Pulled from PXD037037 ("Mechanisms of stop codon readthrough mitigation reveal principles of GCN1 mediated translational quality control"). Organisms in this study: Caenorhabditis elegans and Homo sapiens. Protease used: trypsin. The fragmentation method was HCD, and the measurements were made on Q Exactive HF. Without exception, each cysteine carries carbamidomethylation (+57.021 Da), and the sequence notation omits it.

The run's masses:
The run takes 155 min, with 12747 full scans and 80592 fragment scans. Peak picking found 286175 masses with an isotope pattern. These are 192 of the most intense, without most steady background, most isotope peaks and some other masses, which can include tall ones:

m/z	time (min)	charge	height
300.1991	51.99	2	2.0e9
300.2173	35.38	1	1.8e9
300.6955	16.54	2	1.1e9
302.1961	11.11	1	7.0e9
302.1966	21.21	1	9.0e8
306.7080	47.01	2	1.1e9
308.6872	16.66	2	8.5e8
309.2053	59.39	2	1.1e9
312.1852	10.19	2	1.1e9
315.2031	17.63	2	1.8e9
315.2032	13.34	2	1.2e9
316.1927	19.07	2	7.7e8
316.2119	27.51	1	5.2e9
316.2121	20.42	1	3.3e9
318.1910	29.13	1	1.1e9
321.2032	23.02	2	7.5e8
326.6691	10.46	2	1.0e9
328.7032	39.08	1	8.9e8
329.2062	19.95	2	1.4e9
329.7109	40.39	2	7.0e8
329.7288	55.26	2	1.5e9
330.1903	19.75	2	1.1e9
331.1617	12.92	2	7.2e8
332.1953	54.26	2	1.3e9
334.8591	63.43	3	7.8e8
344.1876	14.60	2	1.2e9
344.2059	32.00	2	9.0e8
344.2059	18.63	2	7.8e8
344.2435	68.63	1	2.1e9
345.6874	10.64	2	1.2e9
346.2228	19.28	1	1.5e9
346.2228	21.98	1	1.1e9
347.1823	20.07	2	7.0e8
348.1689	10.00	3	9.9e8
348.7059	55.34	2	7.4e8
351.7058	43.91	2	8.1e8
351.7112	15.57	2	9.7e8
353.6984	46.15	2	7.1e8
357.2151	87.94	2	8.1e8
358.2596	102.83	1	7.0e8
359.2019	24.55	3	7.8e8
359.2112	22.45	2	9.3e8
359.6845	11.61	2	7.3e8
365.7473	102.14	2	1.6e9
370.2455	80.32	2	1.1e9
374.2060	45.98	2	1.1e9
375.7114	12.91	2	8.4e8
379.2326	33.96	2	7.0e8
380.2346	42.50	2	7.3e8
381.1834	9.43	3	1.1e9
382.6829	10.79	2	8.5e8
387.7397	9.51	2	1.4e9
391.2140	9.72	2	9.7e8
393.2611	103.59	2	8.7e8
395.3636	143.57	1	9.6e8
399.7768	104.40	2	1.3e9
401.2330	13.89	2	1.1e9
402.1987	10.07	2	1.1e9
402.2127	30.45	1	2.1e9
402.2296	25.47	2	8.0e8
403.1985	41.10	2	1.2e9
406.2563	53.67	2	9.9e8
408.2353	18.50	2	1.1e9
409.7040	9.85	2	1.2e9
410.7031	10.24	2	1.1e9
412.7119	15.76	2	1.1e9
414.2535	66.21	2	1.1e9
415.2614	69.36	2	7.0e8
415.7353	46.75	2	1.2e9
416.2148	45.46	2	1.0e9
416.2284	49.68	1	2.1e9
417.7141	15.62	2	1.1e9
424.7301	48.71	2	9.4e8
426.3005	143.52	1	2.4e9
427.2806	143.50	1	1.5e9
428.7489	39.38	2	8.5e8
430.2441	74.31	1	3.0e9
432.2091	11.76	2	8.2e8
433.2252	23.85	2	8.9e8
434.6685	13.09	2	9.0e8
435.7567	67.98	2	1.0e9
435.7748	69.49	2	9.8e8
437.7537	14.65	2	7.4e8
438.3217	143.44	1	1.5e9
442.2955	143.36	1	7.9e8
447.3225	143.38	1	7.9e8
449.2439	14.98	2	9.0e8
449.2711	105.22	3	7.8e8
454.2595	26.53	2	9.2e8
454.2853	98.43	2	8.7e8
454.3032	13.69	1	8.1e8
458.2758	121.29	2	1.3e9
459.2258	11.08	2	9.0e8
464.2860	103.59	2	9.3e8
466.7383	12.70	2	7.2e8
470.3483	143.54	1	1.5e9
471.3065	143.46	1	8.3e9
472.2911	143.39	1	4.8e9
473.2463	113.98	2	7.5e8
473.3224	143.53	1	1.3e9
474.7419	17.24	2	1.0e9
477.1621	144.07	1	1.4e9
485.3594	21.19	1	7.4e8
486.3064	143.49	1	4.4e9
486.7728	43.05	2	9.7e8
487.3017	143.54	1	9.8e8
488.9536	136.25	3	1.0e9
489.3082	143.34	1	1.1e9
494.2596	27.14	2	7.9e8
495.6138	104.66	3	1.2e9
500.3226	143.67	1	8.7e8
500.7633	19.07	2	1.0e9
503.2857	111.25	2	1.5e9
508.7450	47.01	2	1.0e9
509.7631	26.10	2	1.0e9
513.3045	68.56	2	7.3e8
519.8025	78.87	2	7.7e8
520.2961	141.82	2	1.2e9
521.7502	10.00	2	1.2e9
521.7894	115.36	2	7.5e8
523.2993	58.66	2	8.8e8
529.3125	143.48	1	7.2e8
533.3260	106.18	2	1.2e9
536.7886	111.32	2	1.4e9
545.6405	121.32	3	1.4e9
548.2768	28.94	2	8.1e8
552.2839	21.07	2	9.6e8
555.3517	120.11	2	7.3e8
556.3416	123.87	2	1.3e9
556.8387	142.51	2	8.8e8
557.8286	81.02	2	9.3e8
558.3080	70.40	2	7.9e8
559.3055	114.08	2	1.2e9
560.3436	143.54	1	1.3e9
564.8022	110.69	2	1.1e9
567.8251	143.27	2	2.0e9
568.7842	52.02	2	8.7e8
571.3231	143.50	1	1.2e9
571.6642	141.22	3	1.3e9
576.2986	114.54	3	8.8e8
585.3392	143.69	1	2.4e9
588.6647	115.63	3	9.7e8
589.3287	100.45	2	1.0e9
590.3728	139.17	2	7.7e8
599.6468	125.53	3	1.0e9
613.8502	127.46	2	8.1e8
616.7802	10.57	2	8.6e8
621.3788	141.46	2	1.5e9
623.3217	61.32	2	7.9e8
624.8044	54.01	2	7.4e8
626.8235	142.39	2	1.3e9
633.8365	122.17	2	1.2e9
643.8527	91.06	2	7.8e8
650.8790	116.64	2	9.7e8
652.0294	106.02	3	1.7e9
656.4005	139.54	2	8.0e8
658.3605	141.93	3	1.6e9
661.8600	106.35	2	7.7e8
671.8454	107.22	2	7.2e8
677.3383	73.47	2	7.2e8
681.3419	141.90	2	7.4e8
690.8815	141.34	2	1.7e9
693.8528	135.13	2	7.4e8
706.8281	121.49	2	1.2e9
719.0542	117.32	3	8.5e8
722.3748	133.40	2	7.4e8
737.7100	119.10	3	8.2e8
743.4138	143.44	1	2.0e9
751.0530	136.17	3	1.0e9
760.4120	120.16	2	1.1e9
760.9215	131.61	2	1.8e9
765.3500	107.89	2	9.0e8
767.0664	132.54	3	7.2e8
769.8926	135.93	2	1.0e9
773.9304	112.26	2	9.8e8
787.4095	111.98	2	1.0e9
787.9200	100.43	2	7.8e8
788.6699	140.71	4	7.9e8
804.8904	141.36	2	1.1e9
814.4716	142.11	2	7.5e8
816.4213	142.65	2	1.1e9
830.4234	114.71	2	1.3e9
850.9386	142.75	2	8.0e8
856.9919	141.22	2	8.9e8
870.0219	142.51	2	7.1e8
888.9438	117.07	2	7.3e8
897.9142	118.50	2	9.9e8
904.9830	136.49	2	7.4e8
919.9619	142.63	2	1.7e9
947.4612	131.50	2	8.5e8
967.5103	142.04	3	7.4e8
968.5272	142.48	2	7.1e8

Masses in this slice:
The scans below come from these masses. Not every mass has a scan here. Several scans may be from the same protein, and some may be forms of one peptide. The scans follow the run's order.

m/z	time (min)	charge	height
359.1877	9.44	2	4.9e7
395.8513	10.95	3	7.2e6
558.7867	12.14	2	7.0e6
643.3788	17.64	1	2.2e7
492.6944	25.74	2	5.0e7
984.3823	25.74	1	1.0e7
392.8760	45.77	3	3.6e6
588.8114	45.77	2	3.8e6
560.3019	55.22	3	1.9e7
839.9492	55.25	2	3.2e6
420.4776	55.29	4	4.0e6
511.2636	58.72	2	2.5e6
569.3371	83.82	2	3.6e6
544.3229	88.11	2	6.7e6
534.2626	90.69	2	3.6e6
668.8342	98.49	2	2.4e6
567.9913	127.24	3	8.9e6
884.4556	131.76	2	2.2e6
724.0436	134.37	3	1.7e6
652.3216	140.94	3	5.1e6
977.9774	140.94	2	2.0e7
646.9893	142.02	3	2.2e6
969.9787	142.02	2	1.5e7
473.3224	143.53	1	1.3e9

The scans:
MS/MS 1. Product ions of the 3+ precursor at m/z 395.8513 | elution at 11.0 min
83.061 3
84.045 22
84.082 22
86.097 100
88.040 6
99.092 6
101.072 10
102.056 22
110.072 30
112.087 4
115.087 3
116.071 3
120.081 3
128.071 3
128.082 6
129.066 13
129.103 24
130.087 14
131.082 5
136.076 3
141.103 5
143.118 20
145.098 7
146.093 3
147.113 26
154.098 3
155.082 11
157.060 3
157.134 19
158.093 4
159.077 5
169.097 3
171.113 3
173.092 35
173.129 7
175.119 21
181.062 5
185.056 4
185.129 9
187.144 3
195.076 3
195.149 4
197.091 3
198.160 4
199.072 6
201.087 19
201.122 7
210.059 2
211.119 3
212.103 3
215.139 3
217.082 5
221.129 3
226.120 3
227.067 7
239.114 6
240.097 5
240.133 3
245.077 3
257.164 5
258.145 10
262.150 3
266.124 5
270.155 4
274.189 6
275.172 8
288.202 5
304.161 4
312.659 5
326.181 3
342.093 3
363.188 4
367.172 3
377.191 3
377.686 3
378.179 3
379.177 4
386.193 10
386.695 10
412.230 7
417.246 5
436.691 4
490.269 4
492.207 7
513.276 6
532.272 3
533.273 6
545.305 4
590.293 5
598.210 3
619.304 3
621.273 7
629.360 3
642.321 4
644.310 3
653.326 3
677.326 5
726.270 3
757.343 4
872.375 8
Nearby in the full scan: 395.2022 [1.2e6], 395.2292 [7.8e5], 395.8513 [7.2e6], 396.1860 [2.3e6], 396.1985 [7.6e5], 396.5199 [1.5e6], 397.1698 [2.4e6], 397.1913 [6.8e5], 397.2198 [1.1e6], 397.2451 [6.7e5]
Assigned peaks:
- 84.045: immonium E-H2O
- 84.082: immonium K-NH3
- 86.097: immonium L/I
- 88.040: immonium D
- 101.072: immonium Q
- 102.056: immonium E
- 110.072: immonium H
- 129.103: y1-H2O
- 130.087: y1-NH3
- 147.113: y1
- 157.134: a2
- 185.129: b2
- 258.145: y2-NH3
- 275.172: y2
- 312.659: y5-H2O 2+
- 367.172: internal THQ
- 379.177: y6 2+
- 412.230: y3
- 436.691: y7 2+
- 492.207: y8-H2O 2+
- 513.276: y4
- 642.321: y5
- 757.343: y6
- 872.375: y7
Proposed peptides:
* LAEDDETHQK 98%
From: Armadillo repeat-containing protein 4 (CELE_Y57A10A.27, Q9U210)

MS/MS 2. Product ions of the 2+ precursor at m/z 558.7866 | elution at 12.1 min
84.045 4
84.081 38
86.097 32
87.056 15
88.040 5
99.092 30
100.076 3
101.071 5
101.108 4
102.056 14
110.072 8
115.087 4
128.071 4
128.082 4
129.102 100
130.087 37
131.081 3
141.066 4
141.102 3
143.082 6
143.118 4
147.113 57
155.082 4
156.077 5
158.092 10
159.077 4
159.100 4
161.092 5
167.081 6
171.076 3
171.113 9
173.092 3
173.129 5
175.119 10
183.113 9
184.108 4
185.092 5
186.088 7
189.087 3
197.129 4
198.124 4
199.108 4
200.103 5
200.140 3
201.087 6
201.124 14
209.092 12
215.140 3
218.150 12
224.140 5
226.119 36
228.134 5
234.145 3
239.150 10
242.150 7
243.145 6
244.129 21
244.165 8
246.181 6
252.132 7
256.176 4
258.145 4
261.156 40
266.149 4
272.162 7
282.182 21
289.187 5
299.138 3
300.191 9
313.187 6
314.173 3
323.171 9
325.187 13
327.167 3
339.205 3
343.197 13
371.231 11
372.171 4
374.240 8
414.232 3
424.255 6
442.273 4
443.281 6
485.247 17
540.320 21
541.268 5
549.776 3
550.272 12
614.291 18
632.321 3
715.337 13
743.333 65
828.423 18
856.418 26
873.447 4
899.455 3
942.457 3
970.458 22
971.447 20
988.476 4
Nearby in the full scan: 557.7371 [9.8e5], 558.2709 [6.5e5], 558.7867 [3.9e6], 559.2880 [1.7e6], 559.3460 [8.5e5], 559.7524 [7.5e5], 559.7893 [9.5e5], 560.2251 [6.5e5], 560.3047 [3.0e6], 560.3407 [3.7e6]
Assigned peaks:
- 84.045: immonium E-H2O
- 84.081: immonium K-NH3
- 86.097: immonium L/I
- 87.056: immonium N
- 88.040: immonium D
- 101.108: immonium K
- 102.056: immonium E
- 129.102: y1-H2O
- 130.087: y1-NH3
- 147.113: y1
- 239.150: b2-NH3
- 243.145: y2-H2O
- 244.129: y2-NH3
- 256.176: b2
- 261.156: y2
- 299.138: b5-NH3 2+
- 372.171: b6 2+
- 374.240: y3
- 485.247: b4
- 549.776: p-H2O 2+
- 550.272: p-NH3 2+
- 614.291: b5
- 632.321: y5
- 715.337: a6
- 743.333: b6
- 828.423: a7
- 856.418: b7
- 970.458: b8
Proposed peptides:
* VRNDEELNK 99%
From: Histone H2A (his-3, P09588) (or a close relative)

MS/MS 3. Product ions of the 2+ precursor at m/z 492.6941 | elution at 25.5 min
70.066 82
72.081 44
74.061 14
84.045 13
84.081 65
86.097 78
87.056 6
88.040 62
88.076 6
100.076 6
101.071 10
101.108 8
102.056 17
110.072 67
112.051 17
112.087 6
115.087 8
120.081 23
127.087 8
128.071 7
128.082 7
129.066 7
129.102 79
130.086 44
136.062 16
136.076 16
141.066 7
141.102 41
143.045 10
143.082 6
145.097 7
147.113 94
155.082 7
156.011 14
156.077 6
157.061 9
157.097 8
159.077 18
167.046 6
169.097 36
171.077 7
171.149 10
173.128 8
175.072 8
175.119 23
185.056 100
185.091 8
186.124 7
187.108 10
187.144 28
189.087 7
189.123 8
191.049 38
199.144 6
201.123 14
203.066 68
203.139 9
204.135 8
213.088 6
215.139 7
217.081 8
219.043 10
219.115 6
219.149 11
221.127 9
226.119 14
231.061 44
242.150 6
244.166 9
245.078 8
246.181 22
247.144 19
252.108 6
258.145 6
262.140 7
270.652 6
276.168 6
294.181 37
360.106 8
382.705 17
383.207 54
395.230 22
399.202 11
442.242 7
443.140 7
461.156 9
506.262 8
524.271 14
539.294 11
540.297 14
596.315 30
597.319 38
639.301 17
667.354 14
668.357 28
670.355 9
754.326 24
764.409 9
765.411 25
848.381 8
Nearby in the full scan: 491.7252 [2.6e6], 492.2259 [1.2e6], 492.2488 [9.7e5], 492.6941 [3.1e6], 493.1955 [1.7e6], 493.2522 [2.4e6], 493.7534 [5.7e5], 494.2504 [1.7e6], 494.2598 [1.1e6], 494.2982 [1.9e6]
Assigned peaks:
- 74.061: immonium T
- 84.045: immonium E-H2O
- 84.081: immonium K-NH3
- 88.040: a1
- 101.108: immonium K
- 102.056: immonium E
- 120.081: immonium F
- 129.102: y1-H2O
- 130.086: y1-NH3
- 147.113: y1
- 203.066: a2
- 231.061: b2
- 294.181: y2
- 360.106: internal DDE
- 395.230: y3
- 506.262: y4-H2O
- 524.271: y4
- 639.301: y5
- 754.326: y6
Proposed peptides:
* DDDDETFK 99%
From: PERMeable eggshell (perm-4, O44144)

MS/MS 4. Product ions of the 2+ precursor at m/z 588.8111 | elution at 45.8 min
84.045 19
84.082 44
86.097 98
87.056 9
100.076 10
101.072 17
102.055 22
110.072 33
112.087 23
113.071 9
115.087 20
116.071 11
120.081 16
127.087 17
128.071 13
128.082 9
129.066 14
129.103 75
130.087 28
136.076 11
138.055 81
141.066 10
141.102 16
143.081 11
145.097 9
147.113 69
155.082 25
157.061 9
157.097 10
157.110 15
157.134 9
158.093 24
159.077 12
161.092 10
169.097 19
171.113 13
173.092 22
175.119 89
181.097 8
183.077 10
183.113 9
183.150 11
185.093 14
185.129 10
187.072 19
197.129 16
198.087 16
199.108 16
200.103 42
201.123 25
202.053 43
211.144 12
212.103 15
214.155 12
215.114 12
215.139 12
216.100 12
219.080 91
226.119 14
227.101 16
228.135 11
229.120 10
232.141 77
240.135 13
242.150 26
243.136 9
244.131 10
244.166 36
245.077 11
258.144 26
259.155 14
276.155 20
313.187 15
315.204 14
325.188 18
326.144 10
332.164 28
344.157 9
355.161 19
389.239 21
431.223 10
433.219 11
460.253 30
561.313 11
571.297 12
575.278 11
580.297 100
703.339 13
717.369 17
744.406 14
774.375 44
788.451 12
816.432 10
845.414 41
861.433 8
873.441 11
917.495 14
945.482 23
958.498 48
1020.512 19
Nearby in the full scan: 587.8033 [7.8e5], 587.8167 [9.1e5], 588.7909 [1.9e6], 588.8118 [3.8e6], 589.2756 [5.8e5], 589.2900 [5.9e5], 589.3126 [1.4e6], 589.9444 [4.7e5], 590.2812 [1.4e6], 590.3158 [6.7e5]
Assigned peaks:
- 84.045: immonium E-H2O
- 102.055: immonium E
- 112.087: immonium R-NH3
- 120.081: immonium F
- 157.110: y1-H2O
- 158.093: y1-NH3
- 175.119: y1
- 215.114: y2-NH3
- 228.135: internal GVA
- 232.141: y2
- 344.157: y3-NH3
- 433.219: b3
- 460.253: y4
- 571.297: b5-H2O
- 580.297: p-NH3 2+
- 717.369: b7
- 744.406: y8
- 816.432: b8
- 873.441: y9
- 945.482: b9
- 1020.512: y10
Proposed peptides:
* RFEGVAGVEGR 99%
From: Nematode cuticle collagen N-terminal domain-containing protein (col-101, O45105)

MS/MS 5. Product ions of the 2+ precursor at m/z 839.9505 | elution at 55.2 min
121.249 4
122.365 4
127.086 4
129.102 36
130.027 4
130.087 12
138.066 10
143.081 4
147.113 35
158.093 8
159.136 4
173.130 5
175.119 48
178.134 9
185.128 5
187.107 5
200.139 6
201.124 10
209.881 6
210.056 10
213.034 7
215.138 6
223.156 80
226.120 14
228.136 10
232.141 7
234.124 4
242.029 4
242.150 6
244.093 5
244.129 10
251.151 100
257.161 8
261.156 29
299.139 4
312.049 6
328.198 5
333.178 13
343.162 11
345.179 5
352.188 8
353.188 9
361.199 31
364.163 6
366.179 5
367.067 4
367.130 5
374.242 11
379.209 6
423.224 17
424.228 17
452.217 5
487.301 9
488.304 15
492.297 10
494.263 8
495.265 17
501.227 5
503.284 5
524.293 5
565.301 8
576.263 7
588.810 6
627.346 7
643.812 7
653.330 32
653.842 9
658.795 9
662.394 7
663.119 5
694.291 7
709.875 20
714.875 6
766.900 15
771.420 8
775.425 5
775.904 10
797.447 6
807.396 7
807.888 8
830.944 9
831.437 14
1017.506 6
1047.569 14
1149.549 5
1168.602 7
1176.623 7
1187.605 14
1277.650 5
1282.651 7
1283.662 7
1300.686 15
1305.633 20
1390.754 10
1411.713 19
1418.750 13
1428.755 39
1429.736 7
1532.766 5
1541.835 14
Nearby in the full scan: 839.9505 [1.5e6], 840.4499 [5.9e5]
Against scan 2, this peptide measures about 562.33 Da heavier. The peaks in common include scan 2's y1, y2 and y3. Moved by the same mass, divided by the ion's charge: that scan's b4 to 1047.569 (b9 here), b5 to 1176.623 (b10 here), b6 2+ to 653.330 (b11 2+ here), b7 to 1418.750 (b12 here), b8 to 1532.766 (b13 here).
Assigned peaks:
- 129.102: y1-H2O
- 130.087: y1-NH3
- 147.113: y1
- 185.128: internal LA
- 200.139: internal LN-CO
- 223.156: a2
- 228.136: internal LN
- 242.150: internal LQ
- 244.129: y2-NH3
- 251.151: b2
- 261.156: y2
- 361.199: b3-H2O
- 374.242: y3
- 379.209: b3
- 492.297: b4
- 503.284: y4
- 524.293: b9 2+
- 588.810: b10 2+
- 653.330: b11 2+
- 662.394: b6
- 709.875: b12 2+
- 714.875: y12 2+
- 766.900: b13 2+
- 771.420: y13 2+
- 830.944: p-H2O 2+
- 831.437: p-NH3 2+
- 1017.506: y8
- 1047.569: b9
- 1176.623: b10
- 1187.605: y10
- 1283.662: y11-NH3
- 1300.686: y11
- 1390.754: a12
- 1411.713: y12-NH3
- 1418.750: b12
- 1428.755: y12
- 1532.766: b13
- 1541.835: y13
Proposed peptides:
* HLQLAVRNDEELNK 99%
From: Histone H2A (his-3, P09588) (or a close relative)

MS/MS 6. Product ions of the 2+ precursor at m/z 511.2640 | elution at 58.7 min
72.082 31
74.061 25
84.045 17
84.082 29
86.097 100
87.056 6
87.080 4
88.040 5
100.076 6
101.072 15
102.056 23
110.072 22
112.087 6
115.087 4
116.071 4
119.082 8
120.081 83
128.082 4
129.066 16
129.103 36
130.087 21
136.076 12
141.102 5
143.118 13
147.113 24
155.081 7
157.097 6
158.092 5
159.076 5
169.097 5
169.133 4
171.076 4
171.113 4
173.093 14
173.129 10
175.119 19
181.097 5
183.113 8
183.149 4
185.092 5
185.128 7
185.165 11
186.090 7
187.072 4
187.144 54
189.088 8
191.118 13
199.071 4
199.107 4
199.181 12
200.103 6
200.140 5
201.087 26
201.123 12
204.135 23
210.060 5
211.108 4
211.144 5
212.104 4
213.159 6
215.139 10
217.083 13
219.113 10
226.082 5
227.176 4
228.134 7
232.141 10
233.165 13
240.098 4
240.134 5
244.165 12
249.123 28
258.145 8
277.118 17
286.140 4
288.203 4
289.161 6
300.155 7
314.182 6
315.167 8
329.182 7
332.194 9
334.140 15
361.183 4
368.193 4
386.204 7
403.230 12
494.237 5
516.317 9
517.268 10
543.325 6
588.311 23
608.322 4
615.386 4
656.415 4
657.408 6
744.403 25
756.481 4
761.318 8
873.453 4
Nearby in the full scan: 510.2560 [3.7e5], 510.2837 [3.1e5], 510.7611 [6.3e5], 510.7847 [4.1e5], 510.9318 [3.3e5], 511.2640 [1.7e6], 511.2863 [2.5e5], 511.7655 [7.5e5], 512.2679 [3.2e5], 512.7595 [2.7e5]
Assigned peaks:
- 72.082: immonium V
- 84.045: immonium E-H2O
- 102.056: immonium E
- 112.087: immonium R-NH3
- 120.081: immonium F
- 158.092: y1-NH3
- 175.119: y1
- 228.134: internal GVA
- 232.141: y2
- 249.123: a2
- 277.118: b2
- 286.140: internal EGV
- 334.140: b3
- 361.183: y3
- 517.268: y5
- 588.311: y6
- 744.403: y8
- 873.453: y9
Proposed peptides:
* FEGVAGVEGR via the M+1 peak 90%
From: Nematode cuticle collagen N-terminal domain-containing protein (col-101, O45105)

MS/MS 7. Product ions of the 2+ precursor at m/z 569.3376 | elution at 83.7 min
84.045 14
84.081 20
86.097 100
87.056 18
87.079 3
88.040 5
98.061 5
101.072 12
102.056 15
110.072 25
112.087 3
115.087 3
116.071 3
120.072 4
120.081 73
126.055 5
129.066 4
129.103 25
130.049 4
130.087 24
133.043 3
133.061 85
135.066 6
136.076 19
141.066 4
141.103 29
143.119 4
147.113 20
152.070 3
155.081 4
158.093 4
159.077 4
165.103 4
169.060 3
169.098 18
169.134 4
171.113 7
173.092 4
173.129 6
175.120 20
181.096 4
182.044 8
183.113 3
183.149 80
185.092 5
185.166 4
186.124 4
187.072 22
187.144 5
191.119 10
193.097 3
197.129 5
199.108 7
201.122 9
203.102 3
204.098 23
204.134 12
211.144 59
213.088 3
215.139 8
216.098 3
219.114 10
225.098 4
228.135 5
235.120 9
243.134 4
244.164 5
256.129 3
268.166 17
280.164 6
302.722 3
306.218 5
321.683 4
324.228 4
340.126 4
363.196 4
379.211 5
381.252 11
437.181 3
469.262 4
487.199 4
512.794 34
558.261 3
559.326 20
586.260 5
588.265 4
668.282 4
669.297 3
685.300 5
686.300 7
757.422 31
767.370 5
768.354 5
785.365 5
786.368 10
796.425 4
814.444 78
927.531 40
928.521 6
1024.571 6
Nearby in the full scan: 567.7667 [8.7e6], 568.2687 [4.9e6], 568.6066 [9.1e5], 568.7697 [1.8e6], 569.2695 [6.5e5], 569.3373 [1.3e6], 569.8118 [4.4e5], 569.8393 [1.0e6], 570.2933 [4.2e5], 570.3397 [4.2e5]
Assigned peaks:
- 86.097: immonium L/I
- 112.087: immonium R-NH3
- 143.119: internal LG-CO
- 155.081: internal GP
- 158.093: y1-NH3
- 169.134: internal PV-CO
- 171.113: internal LG
- 175.120: y1
- 181.096: internal PT-H2O
- 183.149: a2
- 197.129: internal PV
- 199.108: internal PT
- 211.144: b2
- 256.129: internal GPT
- 268.166: internal PLG
- 280.164: y5 2+
- 306.218: b3-H2O
- 321.683: y6-H2O 2+
- 324.228: b3
- 363.196: y3
- 379.211: y7 2+
- 381.252: b4
- 512.794: y10 2+
- 559.326: y5
- 757.422: y7
- 796.425: y8-H2O
- 814.444: y8
- 927.531: y9
- 1024.571: y10
Proposed peptides:
* LPLGPTPVSTR 99%
From: CCCH-type zinc finger protein oma-1 (oma-1, G5EC86)

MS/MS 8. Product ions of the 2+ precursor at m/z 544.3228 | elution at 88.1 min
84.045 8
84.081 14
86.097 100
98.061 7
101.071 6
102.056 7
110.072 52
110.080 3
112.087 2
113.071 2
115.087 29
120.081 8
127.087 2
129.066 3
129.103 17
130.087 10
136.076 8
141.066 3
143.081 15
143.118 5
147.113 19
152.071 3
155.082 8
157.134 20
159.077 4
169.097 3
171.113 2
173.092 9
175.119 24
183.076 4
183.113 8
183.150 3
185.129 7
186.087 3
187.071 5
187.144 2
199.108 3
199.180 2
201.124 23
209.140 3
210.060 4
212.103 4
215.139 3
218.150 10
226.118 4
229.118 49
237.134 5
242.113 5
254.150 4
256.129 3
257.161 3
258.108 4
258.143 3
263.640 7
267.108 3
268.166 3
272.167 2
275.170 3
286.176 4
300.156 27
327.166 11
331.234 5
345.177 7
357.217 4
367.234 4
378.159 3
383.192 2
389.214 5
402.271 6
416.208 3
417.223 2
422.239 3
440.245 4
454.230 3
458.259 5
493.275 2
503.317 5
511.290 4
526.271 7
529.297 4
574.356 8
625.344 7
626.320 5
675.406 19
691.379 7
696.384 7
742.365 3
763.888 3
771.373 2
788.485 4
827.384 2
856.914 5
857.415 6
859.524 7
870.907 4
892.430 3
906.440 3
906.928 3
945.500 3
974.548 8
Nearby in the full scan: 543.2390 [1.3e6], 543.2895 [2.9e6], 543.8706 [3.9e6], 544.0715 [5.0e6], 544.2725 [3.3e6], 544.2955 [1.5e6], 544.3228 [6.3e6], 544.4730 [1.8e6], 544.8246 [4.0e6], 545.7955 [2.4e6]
Assigned peaks:
- 84.081: immonium K-NH3
- 86.097: immonium L/I
- 129.103: y1-H2O
- 130.087: y1-NH3
- 147.113: y1
- 201.124: a2
- 218.150: y2
- 229.118: b2
- 268.166: internal ALT-H2O
- 286.176: internal ALT
- 300.156: b3
- 331.234: y3
- 345.177: internal TATA
- 402.271: y4
- 503.317: y5
- 574.356: y6
- 675.406: y7
- 788.485: y8
- 859.524: y9
- 974.548: y10
Proposed peptides:
* IDALTATAIAK 99%
From: Armadillo repeat-containing protein 4 (CELE_Y57A10A.27, Q9U210)

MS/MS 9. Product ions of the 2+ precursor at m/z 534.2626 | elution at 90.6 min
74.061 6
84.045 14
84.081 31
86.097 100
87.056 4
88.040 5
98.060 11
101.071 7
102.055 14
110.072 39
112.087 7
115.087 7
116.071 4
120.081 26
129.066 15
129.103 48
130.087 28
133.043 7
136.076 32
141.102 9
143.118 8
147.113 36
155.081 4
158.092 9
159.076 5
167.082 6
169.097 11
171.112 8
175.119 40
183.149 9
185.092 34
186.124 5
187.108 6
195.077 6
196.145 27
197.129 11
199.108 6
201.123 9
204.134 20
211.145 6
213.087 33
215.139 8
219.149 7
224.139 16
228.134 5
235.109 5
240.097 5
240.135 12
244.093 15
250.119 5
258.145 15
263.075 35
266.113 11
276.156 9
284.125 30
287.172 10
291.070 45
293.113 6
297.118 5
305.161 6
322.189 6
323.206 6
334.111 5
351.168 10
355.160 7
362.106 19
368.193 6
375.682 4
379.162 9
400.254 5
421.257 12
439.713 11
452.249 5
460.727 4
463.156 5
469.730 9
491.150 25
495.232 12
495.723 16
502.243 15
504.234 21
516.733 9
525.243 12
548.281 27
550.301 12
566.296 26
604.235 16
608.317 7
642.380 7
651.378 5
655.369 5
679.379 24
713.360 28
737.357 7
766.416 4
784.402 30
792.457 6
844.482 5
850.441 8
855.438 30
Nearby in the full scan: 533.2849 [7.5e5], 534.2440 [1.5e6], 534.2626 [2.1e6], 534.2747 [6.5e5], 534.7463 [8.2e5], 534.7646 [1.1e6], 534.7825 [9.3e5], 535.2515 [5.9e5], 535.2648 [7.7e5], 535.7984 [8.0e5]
Assigned peaks:
- 84.045: immonium E-H2O
- 88.040: a1
- 102.055: immonium E
- 112.087: immonium R-NH3
- 120.081: immonium F
- 136.076: immonium Y
- 158.092: y1-NH3
- 175.119: y1
- 185.092: a2
- 195.077: b2-H2O
- 213.087: b2
- 240.135: internal PAA
- 266.113: b3-H2O
- 284.125: b3
- 305.161: y2-NH3
- 322.189: y2
- 355.160: b4
- 421.257: y3
- 550.301: y4
- 713.360: y5
- 784.402: y6
- 855.438: y7
Proposed peptides:
* DPAAYEVFR 99%
From: RIIa domain-containing protein (CELE_F39H12.3, Q20199)

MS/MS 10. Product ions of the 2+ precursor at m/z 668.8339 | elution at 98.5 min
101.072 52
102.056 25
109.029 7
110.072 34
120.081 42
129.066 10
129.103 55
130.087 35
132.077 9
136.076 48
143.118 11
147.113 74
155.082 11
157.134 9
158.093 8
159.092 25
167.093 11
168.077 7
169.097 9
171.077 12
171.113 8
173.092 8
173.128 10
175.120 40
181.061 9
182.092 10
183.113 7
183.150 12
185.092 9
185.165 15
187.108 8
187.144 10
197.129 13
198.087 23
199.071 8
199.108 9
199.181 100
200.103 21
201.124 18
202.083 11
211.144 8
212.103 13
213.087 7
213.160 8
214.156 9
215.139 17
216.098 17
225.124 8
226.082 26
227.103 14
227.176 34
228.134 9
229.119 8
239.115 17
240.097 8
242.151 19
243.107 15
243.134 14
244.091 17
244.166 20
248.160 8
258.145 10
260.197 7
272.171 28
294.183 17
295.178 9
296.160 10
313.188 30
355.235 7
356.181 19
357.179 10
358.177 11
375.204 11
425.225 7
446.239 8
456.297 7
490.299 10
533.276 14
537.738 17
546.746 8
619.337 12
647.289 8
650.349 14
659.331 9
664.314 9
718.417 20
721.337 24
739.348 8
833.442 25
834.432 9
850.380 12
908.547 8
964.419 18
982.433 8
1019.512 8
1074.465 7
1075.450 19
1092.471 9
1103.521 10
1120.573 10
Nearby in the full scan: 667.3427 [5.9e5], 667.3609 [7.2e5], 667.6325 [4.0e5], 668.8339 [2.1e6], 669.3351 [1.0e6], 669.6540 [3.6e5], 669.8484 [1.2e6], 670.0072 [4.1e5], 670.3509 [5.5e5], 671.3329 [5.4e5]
Assigned peaks:
- 101.072: a1
- 102.056: immonium E
- 158.093: y1-NH3
- 159.092: immonium W
- 175.120: y1
- 198.087: b2-H2O
- 199.071: b2-NH3
- 216.098: b2
- 490.299: y4
- 619.337: y5
- 659.331: p-H2O 2+
- 718.417: y6
- 833.442: y7
- 1019.512: y8
- 1103.521: y9-NH3
- 1120.573: y9
Proposed peptides:
* QSTWDVETLTR via the M+1 peak 95%
From: Kinesin motor domain-containing protein (CELE_T28C6.7, X5M5W2)

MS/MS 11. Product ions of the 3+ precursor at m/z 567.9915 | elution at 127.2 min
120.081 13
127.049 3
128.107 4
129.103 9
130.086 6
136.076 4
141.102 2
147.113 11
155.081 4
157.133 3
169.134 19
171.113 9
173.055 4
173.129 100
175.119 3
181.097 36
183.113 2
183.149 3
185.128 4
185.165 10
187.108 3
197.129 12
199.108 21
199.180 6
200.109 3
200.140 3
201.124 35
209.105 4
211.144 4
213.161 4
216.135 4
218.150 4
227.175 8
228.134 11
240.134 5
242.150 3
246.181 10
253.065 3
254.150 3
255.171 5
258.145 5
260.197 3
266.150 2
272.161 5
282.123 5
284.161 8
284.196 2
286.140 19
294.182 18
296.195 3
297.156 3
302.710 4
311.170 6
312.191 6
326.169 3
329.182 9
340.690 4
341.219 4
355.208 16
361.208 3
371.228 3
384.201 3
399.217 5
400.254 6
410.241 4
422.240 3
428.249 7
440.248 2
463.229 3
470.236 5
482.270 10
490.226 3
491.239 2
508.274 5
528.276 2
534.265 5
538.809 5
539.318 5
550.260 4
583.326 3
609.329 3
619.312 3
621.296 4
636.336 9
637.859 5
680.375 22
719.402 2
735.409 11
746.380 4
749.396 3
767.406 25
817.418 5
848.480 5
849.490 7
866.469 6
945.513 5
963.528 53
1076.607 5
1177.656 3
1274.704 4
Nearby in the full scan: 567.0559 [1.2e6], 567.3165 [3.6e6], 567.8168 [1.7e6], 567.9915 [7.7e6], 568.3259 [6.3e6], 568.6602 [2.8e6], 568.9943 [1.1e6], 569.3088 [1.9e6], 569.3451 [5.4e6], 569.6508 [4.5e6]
Assigned peaks:
- 129.103: y1-H2O
- 130.086: y1-NH3
- 147.113: y1
- 157.133: internal LA-CO
- 169.134: internal VP-CO
- 171.113: internal PT-CO
- 173.129: a2
- 181.097: internal PT-H2O
- 183.113: b2-H2O
- 183.149: internal LP-CO
- 185.128: internal LA
- 187.108: internal VS
- 197.129: internal VP
- 199.108: internal PT
- 200.140: y2-H2O
- 201.124: b2
- 209.105: internal HA
- 211.144: internal LP
- 218.150: y2
- 228.134: internal AGV
- 242.150: internal LAG
- 254.150: b3-H2O
- 266.150: internal PVS-H2O
- 272.161: b3
- 284.161: internal PVS
- 294.182: internal PTL-H2O
- 311.170: b4-H2O
- 312.191: internal PTL
- 326.169: internal PLD
- 329.182: b4
- 340.690: y6 2+
- 341.219: internal LAGV
- 355.208: y3
- 384.201: y7 2+
- 400.254: a5
- 410.241: b5-H2O
- 428.249: b5
- 463.229: internal PLDH
- 470.236: y4
- 482.270: y9 2+
- 534.265: internal PLDHA
- 538.809: y10 2+
- 583.326: y5
- 609.329: internal PVSPLD
- 637.859: y12 2+
- 680.375: y6
- 749.396: y7-H2O
- 767.406: y7
- 866.469: y8
- 945.513: y9-H2O
- 963.528: y9
- 1076.607: y10
- 1177.656: y11
- 1274.704: y12
Proposed peptides:
* SLAGVPTLPVSPLDHAK 99%
From: CCCH-type zinc finger protein oma-1 (oma-1, G5EC86)

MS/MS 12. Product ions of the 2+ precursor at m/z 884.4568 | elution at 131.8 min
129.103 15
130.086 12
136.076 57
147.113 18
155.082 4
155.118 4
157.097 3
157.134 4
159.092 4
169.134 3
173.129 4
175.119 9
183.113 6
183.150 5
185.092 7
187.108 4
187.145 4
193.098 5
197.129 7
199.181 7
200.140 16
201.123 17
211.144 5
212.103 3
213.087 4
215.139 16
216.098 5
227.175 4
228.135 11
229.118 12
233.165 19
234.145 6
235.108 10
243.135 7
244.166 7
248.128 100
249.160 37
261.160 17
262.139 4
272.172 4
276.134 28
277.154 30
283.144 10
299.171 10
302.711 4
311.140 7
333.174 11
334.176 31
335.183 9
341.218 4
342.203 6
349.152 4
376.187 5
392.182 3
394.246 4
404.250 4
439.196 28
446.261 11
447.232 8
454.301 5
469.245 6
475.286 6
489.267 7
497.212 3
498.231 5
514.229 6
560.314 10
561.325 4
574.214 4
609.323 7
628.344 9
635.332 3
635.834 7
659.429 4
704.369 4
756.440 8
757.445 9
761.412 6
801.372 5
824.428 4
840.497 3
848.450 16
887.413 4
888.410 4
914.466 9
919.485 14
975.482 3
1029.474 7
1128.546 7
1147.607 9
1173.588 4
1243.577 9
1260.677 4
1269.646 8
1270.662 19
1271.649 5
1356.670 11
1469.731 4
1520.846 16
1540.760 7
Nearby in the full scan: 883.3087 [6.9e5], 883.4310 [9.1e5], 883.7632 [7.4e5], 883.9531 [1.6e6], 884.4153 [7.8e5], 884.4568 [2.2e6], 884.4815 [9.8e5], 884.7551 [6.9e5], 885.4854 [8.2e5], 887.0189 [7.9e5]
Assigned peaks:
- 175.119: y1
- 200.140: a2
- 228.135: b2
- 272.172: y2
- 299.171: b3
- 394.246: b4-H2O
- 469.245: y4-H2O
- 801.372: y7
- 914.466: y8
- 1029.474: y9
- 1128.546: y10
- 1243.577: y11
- 1356.670: y12
- 1469.731: y13
- 1540.760: y14
Proposed peptides:
* QVAILDVDICGPSQPR 85%
From: Cytosolic Fe-S cluster assembly factor NUBP1 homolog (nubp-1, Q93459)

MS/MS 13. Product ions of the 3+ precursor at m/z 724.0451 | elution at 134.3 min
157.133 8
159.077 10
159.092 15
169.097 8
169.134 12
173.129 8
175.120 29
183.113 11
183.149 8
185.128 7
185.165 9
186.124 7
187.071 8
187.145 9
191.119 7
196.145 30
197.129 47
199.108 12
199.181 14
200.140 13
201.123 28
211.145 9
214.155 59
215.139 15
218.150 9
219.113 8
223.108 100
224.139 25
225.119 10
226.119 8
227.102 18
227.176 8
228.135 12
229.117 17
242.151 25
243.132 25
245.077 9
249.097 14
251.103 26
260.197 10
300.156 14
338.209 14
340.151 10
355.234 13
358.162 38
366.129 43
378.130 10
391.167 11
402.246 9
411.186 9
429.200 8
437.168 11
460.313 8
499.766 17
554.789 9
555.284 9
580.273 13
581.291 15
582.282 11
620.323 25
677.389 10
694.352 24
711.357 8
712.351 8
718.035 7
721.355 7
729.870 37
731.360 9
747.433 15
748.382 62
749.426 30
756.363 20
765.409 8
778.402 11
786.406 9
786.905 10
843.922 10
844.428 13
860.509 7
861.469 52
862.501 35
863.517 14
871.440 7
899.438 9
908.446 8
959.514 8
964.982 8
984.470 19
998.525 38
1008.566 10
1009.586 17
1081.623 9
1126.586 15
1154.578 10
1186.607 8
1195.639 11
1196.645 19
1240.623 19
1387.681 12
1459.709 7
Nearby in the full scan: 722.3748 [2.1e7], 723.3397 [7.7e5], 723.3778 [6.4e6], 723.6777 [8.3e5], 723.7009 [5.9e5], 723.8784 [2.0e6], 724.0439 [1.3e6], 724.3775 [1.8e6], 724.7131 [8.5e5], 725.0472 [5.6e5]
Assigned peaks:
- 175.120: y1
- 214.155: a2
- 224.139: b2-H2O
- 242.151: b2
- 300.156: internal DIA
- 338.209: b3-NH3
- 340.151: internal LED-H2O
- 355.234: b3
- 358.162: internal LED
- 402.246: y3
- 429.200: internal EDIA
- 499.766: y8 2+
- 554.789: y9-H2O 2+
- 555.284: y9-NH3 2+
- 581.291: b5-H2O
- 582.282: b5-NH3
- 620.323: y5
- 694.352: y11 2+
- 718.035: p-H2O 3+
- 721.355: y12-NH3 2+
- 729.870: y12 2+
- 731.360: y6-NH3
- 748.382: y6
- 765.409: b7-H2O
- 786.406: y13 2+
- 786.905: y13 2+ isotope
- 843.922: y14 2+
- 844.428: y7-NH3
- 861.469: y7
- 899.438: y15-H2O 2+
- 908.446: y15 2+
- 964.982: y16 2+
- 998.525: y8
- 1126.586: y9
- 1154.578: b10-H2O
- 1240.623: y10
- 1387.681: y11
Proposed peptides:
* QLLEDIAFNQHIQSMQVR 99%
From: CCCH-type zinc finger protein oma-1 (oma-1, G5EC86)

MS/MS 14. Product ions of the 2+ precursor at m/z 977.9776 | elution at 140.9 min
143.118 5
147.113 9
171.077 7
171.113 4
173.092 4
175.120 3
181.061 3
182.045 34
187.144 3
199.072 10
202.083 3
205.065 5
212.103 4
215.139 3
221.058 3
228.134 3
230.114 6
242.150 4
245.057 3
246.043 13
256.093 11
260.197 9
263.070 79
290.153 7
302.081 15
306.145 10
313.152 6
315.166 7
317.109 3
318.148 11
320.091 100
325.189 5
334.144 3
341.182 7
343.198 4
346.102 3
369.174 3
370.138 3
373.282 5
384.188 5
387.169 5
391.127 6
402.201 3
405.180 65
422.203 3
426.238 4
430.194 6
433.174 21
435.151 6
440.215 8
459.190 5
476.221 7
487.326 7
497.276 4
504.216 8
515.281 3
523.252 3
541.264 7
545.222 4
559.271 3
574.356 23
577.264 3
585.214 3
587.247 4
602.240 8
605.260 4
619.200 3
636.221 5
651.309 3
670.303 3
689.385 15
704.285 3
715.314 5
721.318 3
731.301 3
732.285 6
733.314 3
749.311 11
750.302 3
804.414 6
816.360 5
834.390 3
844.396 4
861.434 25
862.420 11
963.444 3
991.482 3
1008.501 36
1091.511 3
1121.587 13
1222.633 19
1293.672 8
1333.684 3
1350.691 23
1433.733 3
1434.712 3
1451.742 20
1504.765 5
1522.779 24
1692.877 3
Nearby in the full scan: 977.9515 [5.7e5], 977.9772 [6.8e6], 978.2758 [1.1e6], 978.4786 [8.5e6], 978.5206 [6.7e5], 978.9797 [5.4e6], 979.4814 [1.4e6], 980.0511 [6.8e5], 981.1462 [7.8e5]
Assigned peaks:
- 143.118: internal GI-CO
- 147.113: y1
- 171.113: internal GI
- 173.092: internal AT
- 187.144: internal TI-CO
- 199.072: b2-CH4SO
- 202.083: internal SN
- 205.065: internal M[Oxidation]G
- 212.103: internal ATG-H2O
- 215.139: internal TI
- 228.134: internal NL
- 230.114: internal ATG
- 242.150: internal GIA
- 245.057: b2-H2O
- 256.093: b3-CH4SO
- 260.197: y2
- 263.070: b2
- 302.081: b3-H2O
- 315.166: internal SNL
- 317.109: internal DSN
- 318.148: internal M[Oxidation]GI
- 320.091: b3
- 343.198: internal GIAT
- 369.174: b4-CH4SO
- 373.282: y3
- 405.180: a4
- 430.194: internal DSNL
- 433.174: b4
- 435.151: internal FGDD
- 440.215: b5-CH4SO
- 476.221: a5
- 487.326: y4
- 504.216: b5
- 541.264: b6-CH4SO
- 574.356: y5
- 577.264: a6
- 587.247: b6-H2O
- 605.260: b6
- 689.385: y6
- 715.314: b8-H2O
- 733.314: b8
- 804.414: y7
- 816.360: b9-H2O
- 844.396: y8-NH3
- 861.434: y8
- 991.482: y9-NH3
- 1008.501: y9
- 1121.587: y10
- 1222.633: y11
- 1293.672: y12
- 1350.691: y13
- 1433.733: y14-H2O
- 1434.712: y14-NH3
- 1451.742: y14
- 1504.765: y15-H2O
- 1522.779: y15
- 1692.877: y17
Proposed peptides:
* DM[Oxidation]GIATGATIFGDDSNLIK 99%
From: Chaperonin homolog Hsp-60, mitochondrial (hsp-60, P50140)

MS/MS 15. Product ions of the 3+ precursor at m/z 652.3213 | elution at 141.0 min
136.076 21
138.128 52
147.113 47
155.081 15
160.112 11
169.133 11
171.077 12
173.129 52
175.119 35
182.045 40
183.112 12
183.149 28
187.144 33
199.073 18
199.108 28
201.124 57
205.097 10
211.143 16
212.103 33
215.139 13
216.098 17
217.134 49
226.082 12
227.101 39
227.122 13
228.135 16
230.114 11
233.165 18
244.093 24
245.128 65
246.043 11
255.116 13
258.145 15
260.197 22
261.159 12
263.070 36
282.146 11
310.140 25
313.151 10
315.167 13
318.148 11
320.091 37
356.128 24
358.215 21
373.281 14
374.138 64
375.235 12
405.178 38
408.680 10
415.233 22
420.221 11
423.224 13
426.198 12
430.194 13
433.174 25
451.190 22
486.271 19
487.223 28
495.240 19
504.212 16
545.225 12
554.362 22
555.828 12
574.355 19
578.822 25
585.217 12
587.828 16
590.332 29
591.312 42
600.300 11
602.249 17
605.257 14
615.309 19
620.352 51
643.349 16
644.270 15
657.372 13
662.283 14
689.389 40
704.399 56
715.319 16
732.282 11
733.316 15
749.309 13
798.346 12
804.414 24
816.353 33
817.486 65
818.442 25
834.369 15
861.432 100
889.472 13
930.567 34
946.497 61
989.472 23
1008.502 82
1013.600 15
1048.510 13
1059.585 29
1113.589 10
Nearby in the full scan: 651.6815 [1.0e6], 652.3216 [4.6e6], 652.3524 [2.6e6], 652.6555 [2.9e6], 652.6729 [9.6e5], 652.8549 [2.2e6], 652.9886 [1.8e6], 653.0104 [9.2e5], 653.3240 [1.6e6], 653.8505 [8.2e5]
The same neutral mass as scan 14, in a different charge state and at about the same time. Shared peaks include that scan's y1, y2, y3, y5, y6, y7, y8 and y9.
Assigned peaks:
- 147.113: y1
- 187.144: y3 2+
- 199.073: b2-CH4SO
- 212.103: internal ATG-H2O
- 230.114: internal ATG
- 260.197: y2
- 263.070: b2
- 315.167: internal SNL
- 318.148: internal M[Oxidation]GI
- 320.091: b3
- 373.281: y3
- 405.178: a4
- 430.194: internal DSNL
- 433.174: b4
- 504.212: b5
- 574.355: y5
- 605.257: b6
- 644.270: b7-H2O
- 662.283: b7
- 689.389: y6
- 733.316: b8
- 804.414: y7
- 816.353: b9-H2O
- 818.442: y16 2+
- 834.369: b9
- 861.432: y8
- 1008.502: y9
Proposed peptides:
* DM[Oxidation]GIATGATIFGDDSNLIK 99%
From: Chaperonin homolog Hsp-60, mitochondrial (hsp-60, P50140)

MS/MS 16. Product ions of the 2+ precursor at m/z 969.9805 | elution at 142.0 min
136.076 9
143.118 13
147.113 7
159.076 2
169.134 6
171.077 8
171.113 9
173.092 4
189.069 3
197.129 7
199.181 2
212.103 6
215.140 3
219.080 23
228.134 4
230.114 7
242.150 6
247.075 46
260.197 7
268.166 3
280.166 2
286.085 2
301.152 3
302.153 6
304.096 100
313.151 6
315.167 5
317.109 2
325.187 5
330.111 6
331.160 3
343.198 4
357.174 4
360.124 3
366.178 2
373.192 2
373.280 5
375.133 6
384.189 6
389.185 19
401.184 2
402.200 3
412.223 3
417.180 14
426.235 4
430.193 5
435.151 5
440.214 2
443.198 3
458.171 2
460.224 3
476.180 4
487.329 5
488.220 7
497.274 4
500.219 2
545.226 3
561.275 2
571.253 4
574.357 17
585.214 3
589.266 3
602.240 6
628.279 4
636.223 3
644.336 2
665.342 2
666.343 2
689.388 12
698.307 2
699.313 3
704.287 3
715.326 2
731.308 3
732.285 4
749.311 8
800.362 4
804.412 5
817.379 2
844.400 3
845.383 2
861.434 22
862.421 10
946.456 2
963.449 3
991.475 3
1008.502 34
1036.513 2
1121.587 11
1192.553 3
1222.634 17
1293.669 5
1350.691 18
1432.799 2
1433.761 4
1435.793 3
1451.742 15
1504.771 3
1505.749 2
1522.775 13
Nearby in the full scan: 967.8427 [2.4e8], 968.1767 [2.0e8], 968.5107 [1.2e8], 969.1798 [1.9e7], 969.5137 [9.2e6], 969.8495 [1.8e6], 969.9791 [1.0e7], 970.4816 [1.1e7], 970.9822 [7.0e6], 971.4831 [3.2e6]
Compared with scan 14, the neutral mass is about 15.99 Da lighter. Recurring here: that scan's y8, y9, y10, y11, y12, y13, y14 and y15. Moved by the same mass: scan 14's b2 to 247.075, b3 to 304.096, b4 to 417.180, b5 to 488.220, b6 to 589.266.
Assigned peaks:
- 143.118: internal GI-CO
- 147.113: y1
- 159.076: internal TG
- 171.113: internal GI
- 173.092: internal AT
- 189.069: internal MG
- 197.129: internal TI-H2O
- 212.103: internal ATG-H2O
- 215.140: internal TI
- 219.080: a2
- 228.134: internal NL
- 230.114: internal ATG
- 242.150: internal GIA
- 247.075: b2
- 260.197: y2
- 286.085: b3-H2O
- 301.152: internal ATGA
- 302.153: internal MGI
- 304.096: b3
- 315.167: internal SNL
- 317.109: internal DSN
- 331.160: internal TGAT
- 343.198: internal GIAT
- 373.192: internal MGIA
- 373.280: y3
- 389.185: a4
- 417.180: b4
- 430.193: internal DSNL
- 435.151: internal FGDD
- 460.224: a5
- 487.329: y4
- 488.220: b5
- 561.275: a6
- 571.253: b6-H2O
- 574.357: y5
- 589.266: b6
- 628.279: b7-H2O
- 689.388: y6
- 699.313: b8-H2O
- 800.362: b9-H2O
- 804.412: y7
- 844.400: y8-NH3
- 861.434: y8
- 991.475: y9-NH3
- 1008.502: y9
- 1121.587: y10
- 1222.634: y11
- 1293.669: y12
- 1350.691: y13
- 1451.742: y14
- 1504.771: y15-H2O
- 1505.749: y15-NH3
- 1522.775: y15
Proposed peptides:
* DMGIATGATIFGDDSNLIK 99%
From: Chaperonin homolog Hsp-60, mitochondrial (hsp-60, P50140)

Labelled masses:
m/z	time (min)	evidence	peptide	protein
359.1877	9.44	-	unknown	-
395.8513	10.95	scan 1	LAEDDETHQK	Armadillo repeat-containing protein 4 (Q9U210)
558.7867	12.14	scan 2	VRNDEELNK	his-3 (or a close relative)
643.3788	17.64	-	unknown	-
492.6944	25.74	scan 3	DDDDETFK	perm-4
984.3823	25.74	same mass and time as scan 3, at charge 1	DDDDETFK	perm-4
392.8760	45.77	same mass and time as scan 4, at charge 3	RFEGVAGVEGR	col-101
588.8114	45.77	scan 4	RFEGVAGVEGR	col-101
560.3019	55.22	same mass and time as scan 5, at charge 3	HLQLAVRNDEELNK	his-3 (or a close relative)
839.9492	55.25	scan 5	HLQLAVRNDEELNK	his-3 (or a close relative)
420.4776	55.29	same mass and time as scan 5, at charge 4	HLQLAVRNDEELNK	his-3 (or a close relative)
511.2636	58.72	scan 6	FEGVAGVEGR via the M+1 peak	col-101
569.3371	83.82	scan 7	LPLGPTPVSTR	oma-1
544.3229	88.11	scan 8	IDALTATAIAK	Armadillo repeat-containing protein 4 (Q9U210)
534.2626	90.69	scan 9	DPAAYEVFR	RIIa domain-containing protein (Q20199)
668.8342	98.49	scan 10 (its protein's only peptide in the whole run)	QSTWDVETLTR via the M+1 peak	Kinesin motor domain-containing protein (X5M5W2) (rests on one peptide)
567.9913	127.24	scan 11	SLAGVPTLPVSPLDHAK	oma-1
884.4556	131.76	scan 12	QVAILDVDICGPSQPR	nubp-1
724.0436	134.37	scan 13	QLLEDIAFNQHIQSMQVR	oma-1
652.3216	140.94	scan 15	DM[Oxidation]GIATGATIFGDDSNLIK	hsp-60
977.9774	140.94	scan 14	DM[Oxidation]GIATGATIFGDDSNLIK	hsp-60
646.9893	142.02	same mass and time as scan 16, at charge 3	DMGIATGATIFGDDSNLIK	hsp-60
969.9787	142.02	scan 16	DMGIATGATIFGDDSNLIK	hsp-60
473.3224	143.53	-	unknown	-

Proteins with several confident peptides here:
- Scans 1 and 8: 2 peptides of Armadillo repeat-containing protein 4 (CELE_Y57A10A.27, Q9U210). These scans cover residues 18-27 and 94-104 of its 388 residues.
- Scans 2 and 5: 2 peptides of Histone H2A (his-3, P09588). These scans cover residues 84-97 of its 127 residues. Each could also come from a close relative.
- Scans 4 and 6: 2 peptides of Nematode cuticle collagen N-terminal domain-containing protein (col-101, O45105). These scans cover residues 85-95 of its 327 residues.
- Scans 7, 11 and 13: 3 peptides of CCCH-type zinc finger protein oma-1 (oma-1, G5EC86). These scans cover residues 19-35, 62-79 and 247-257 of its 407 residues.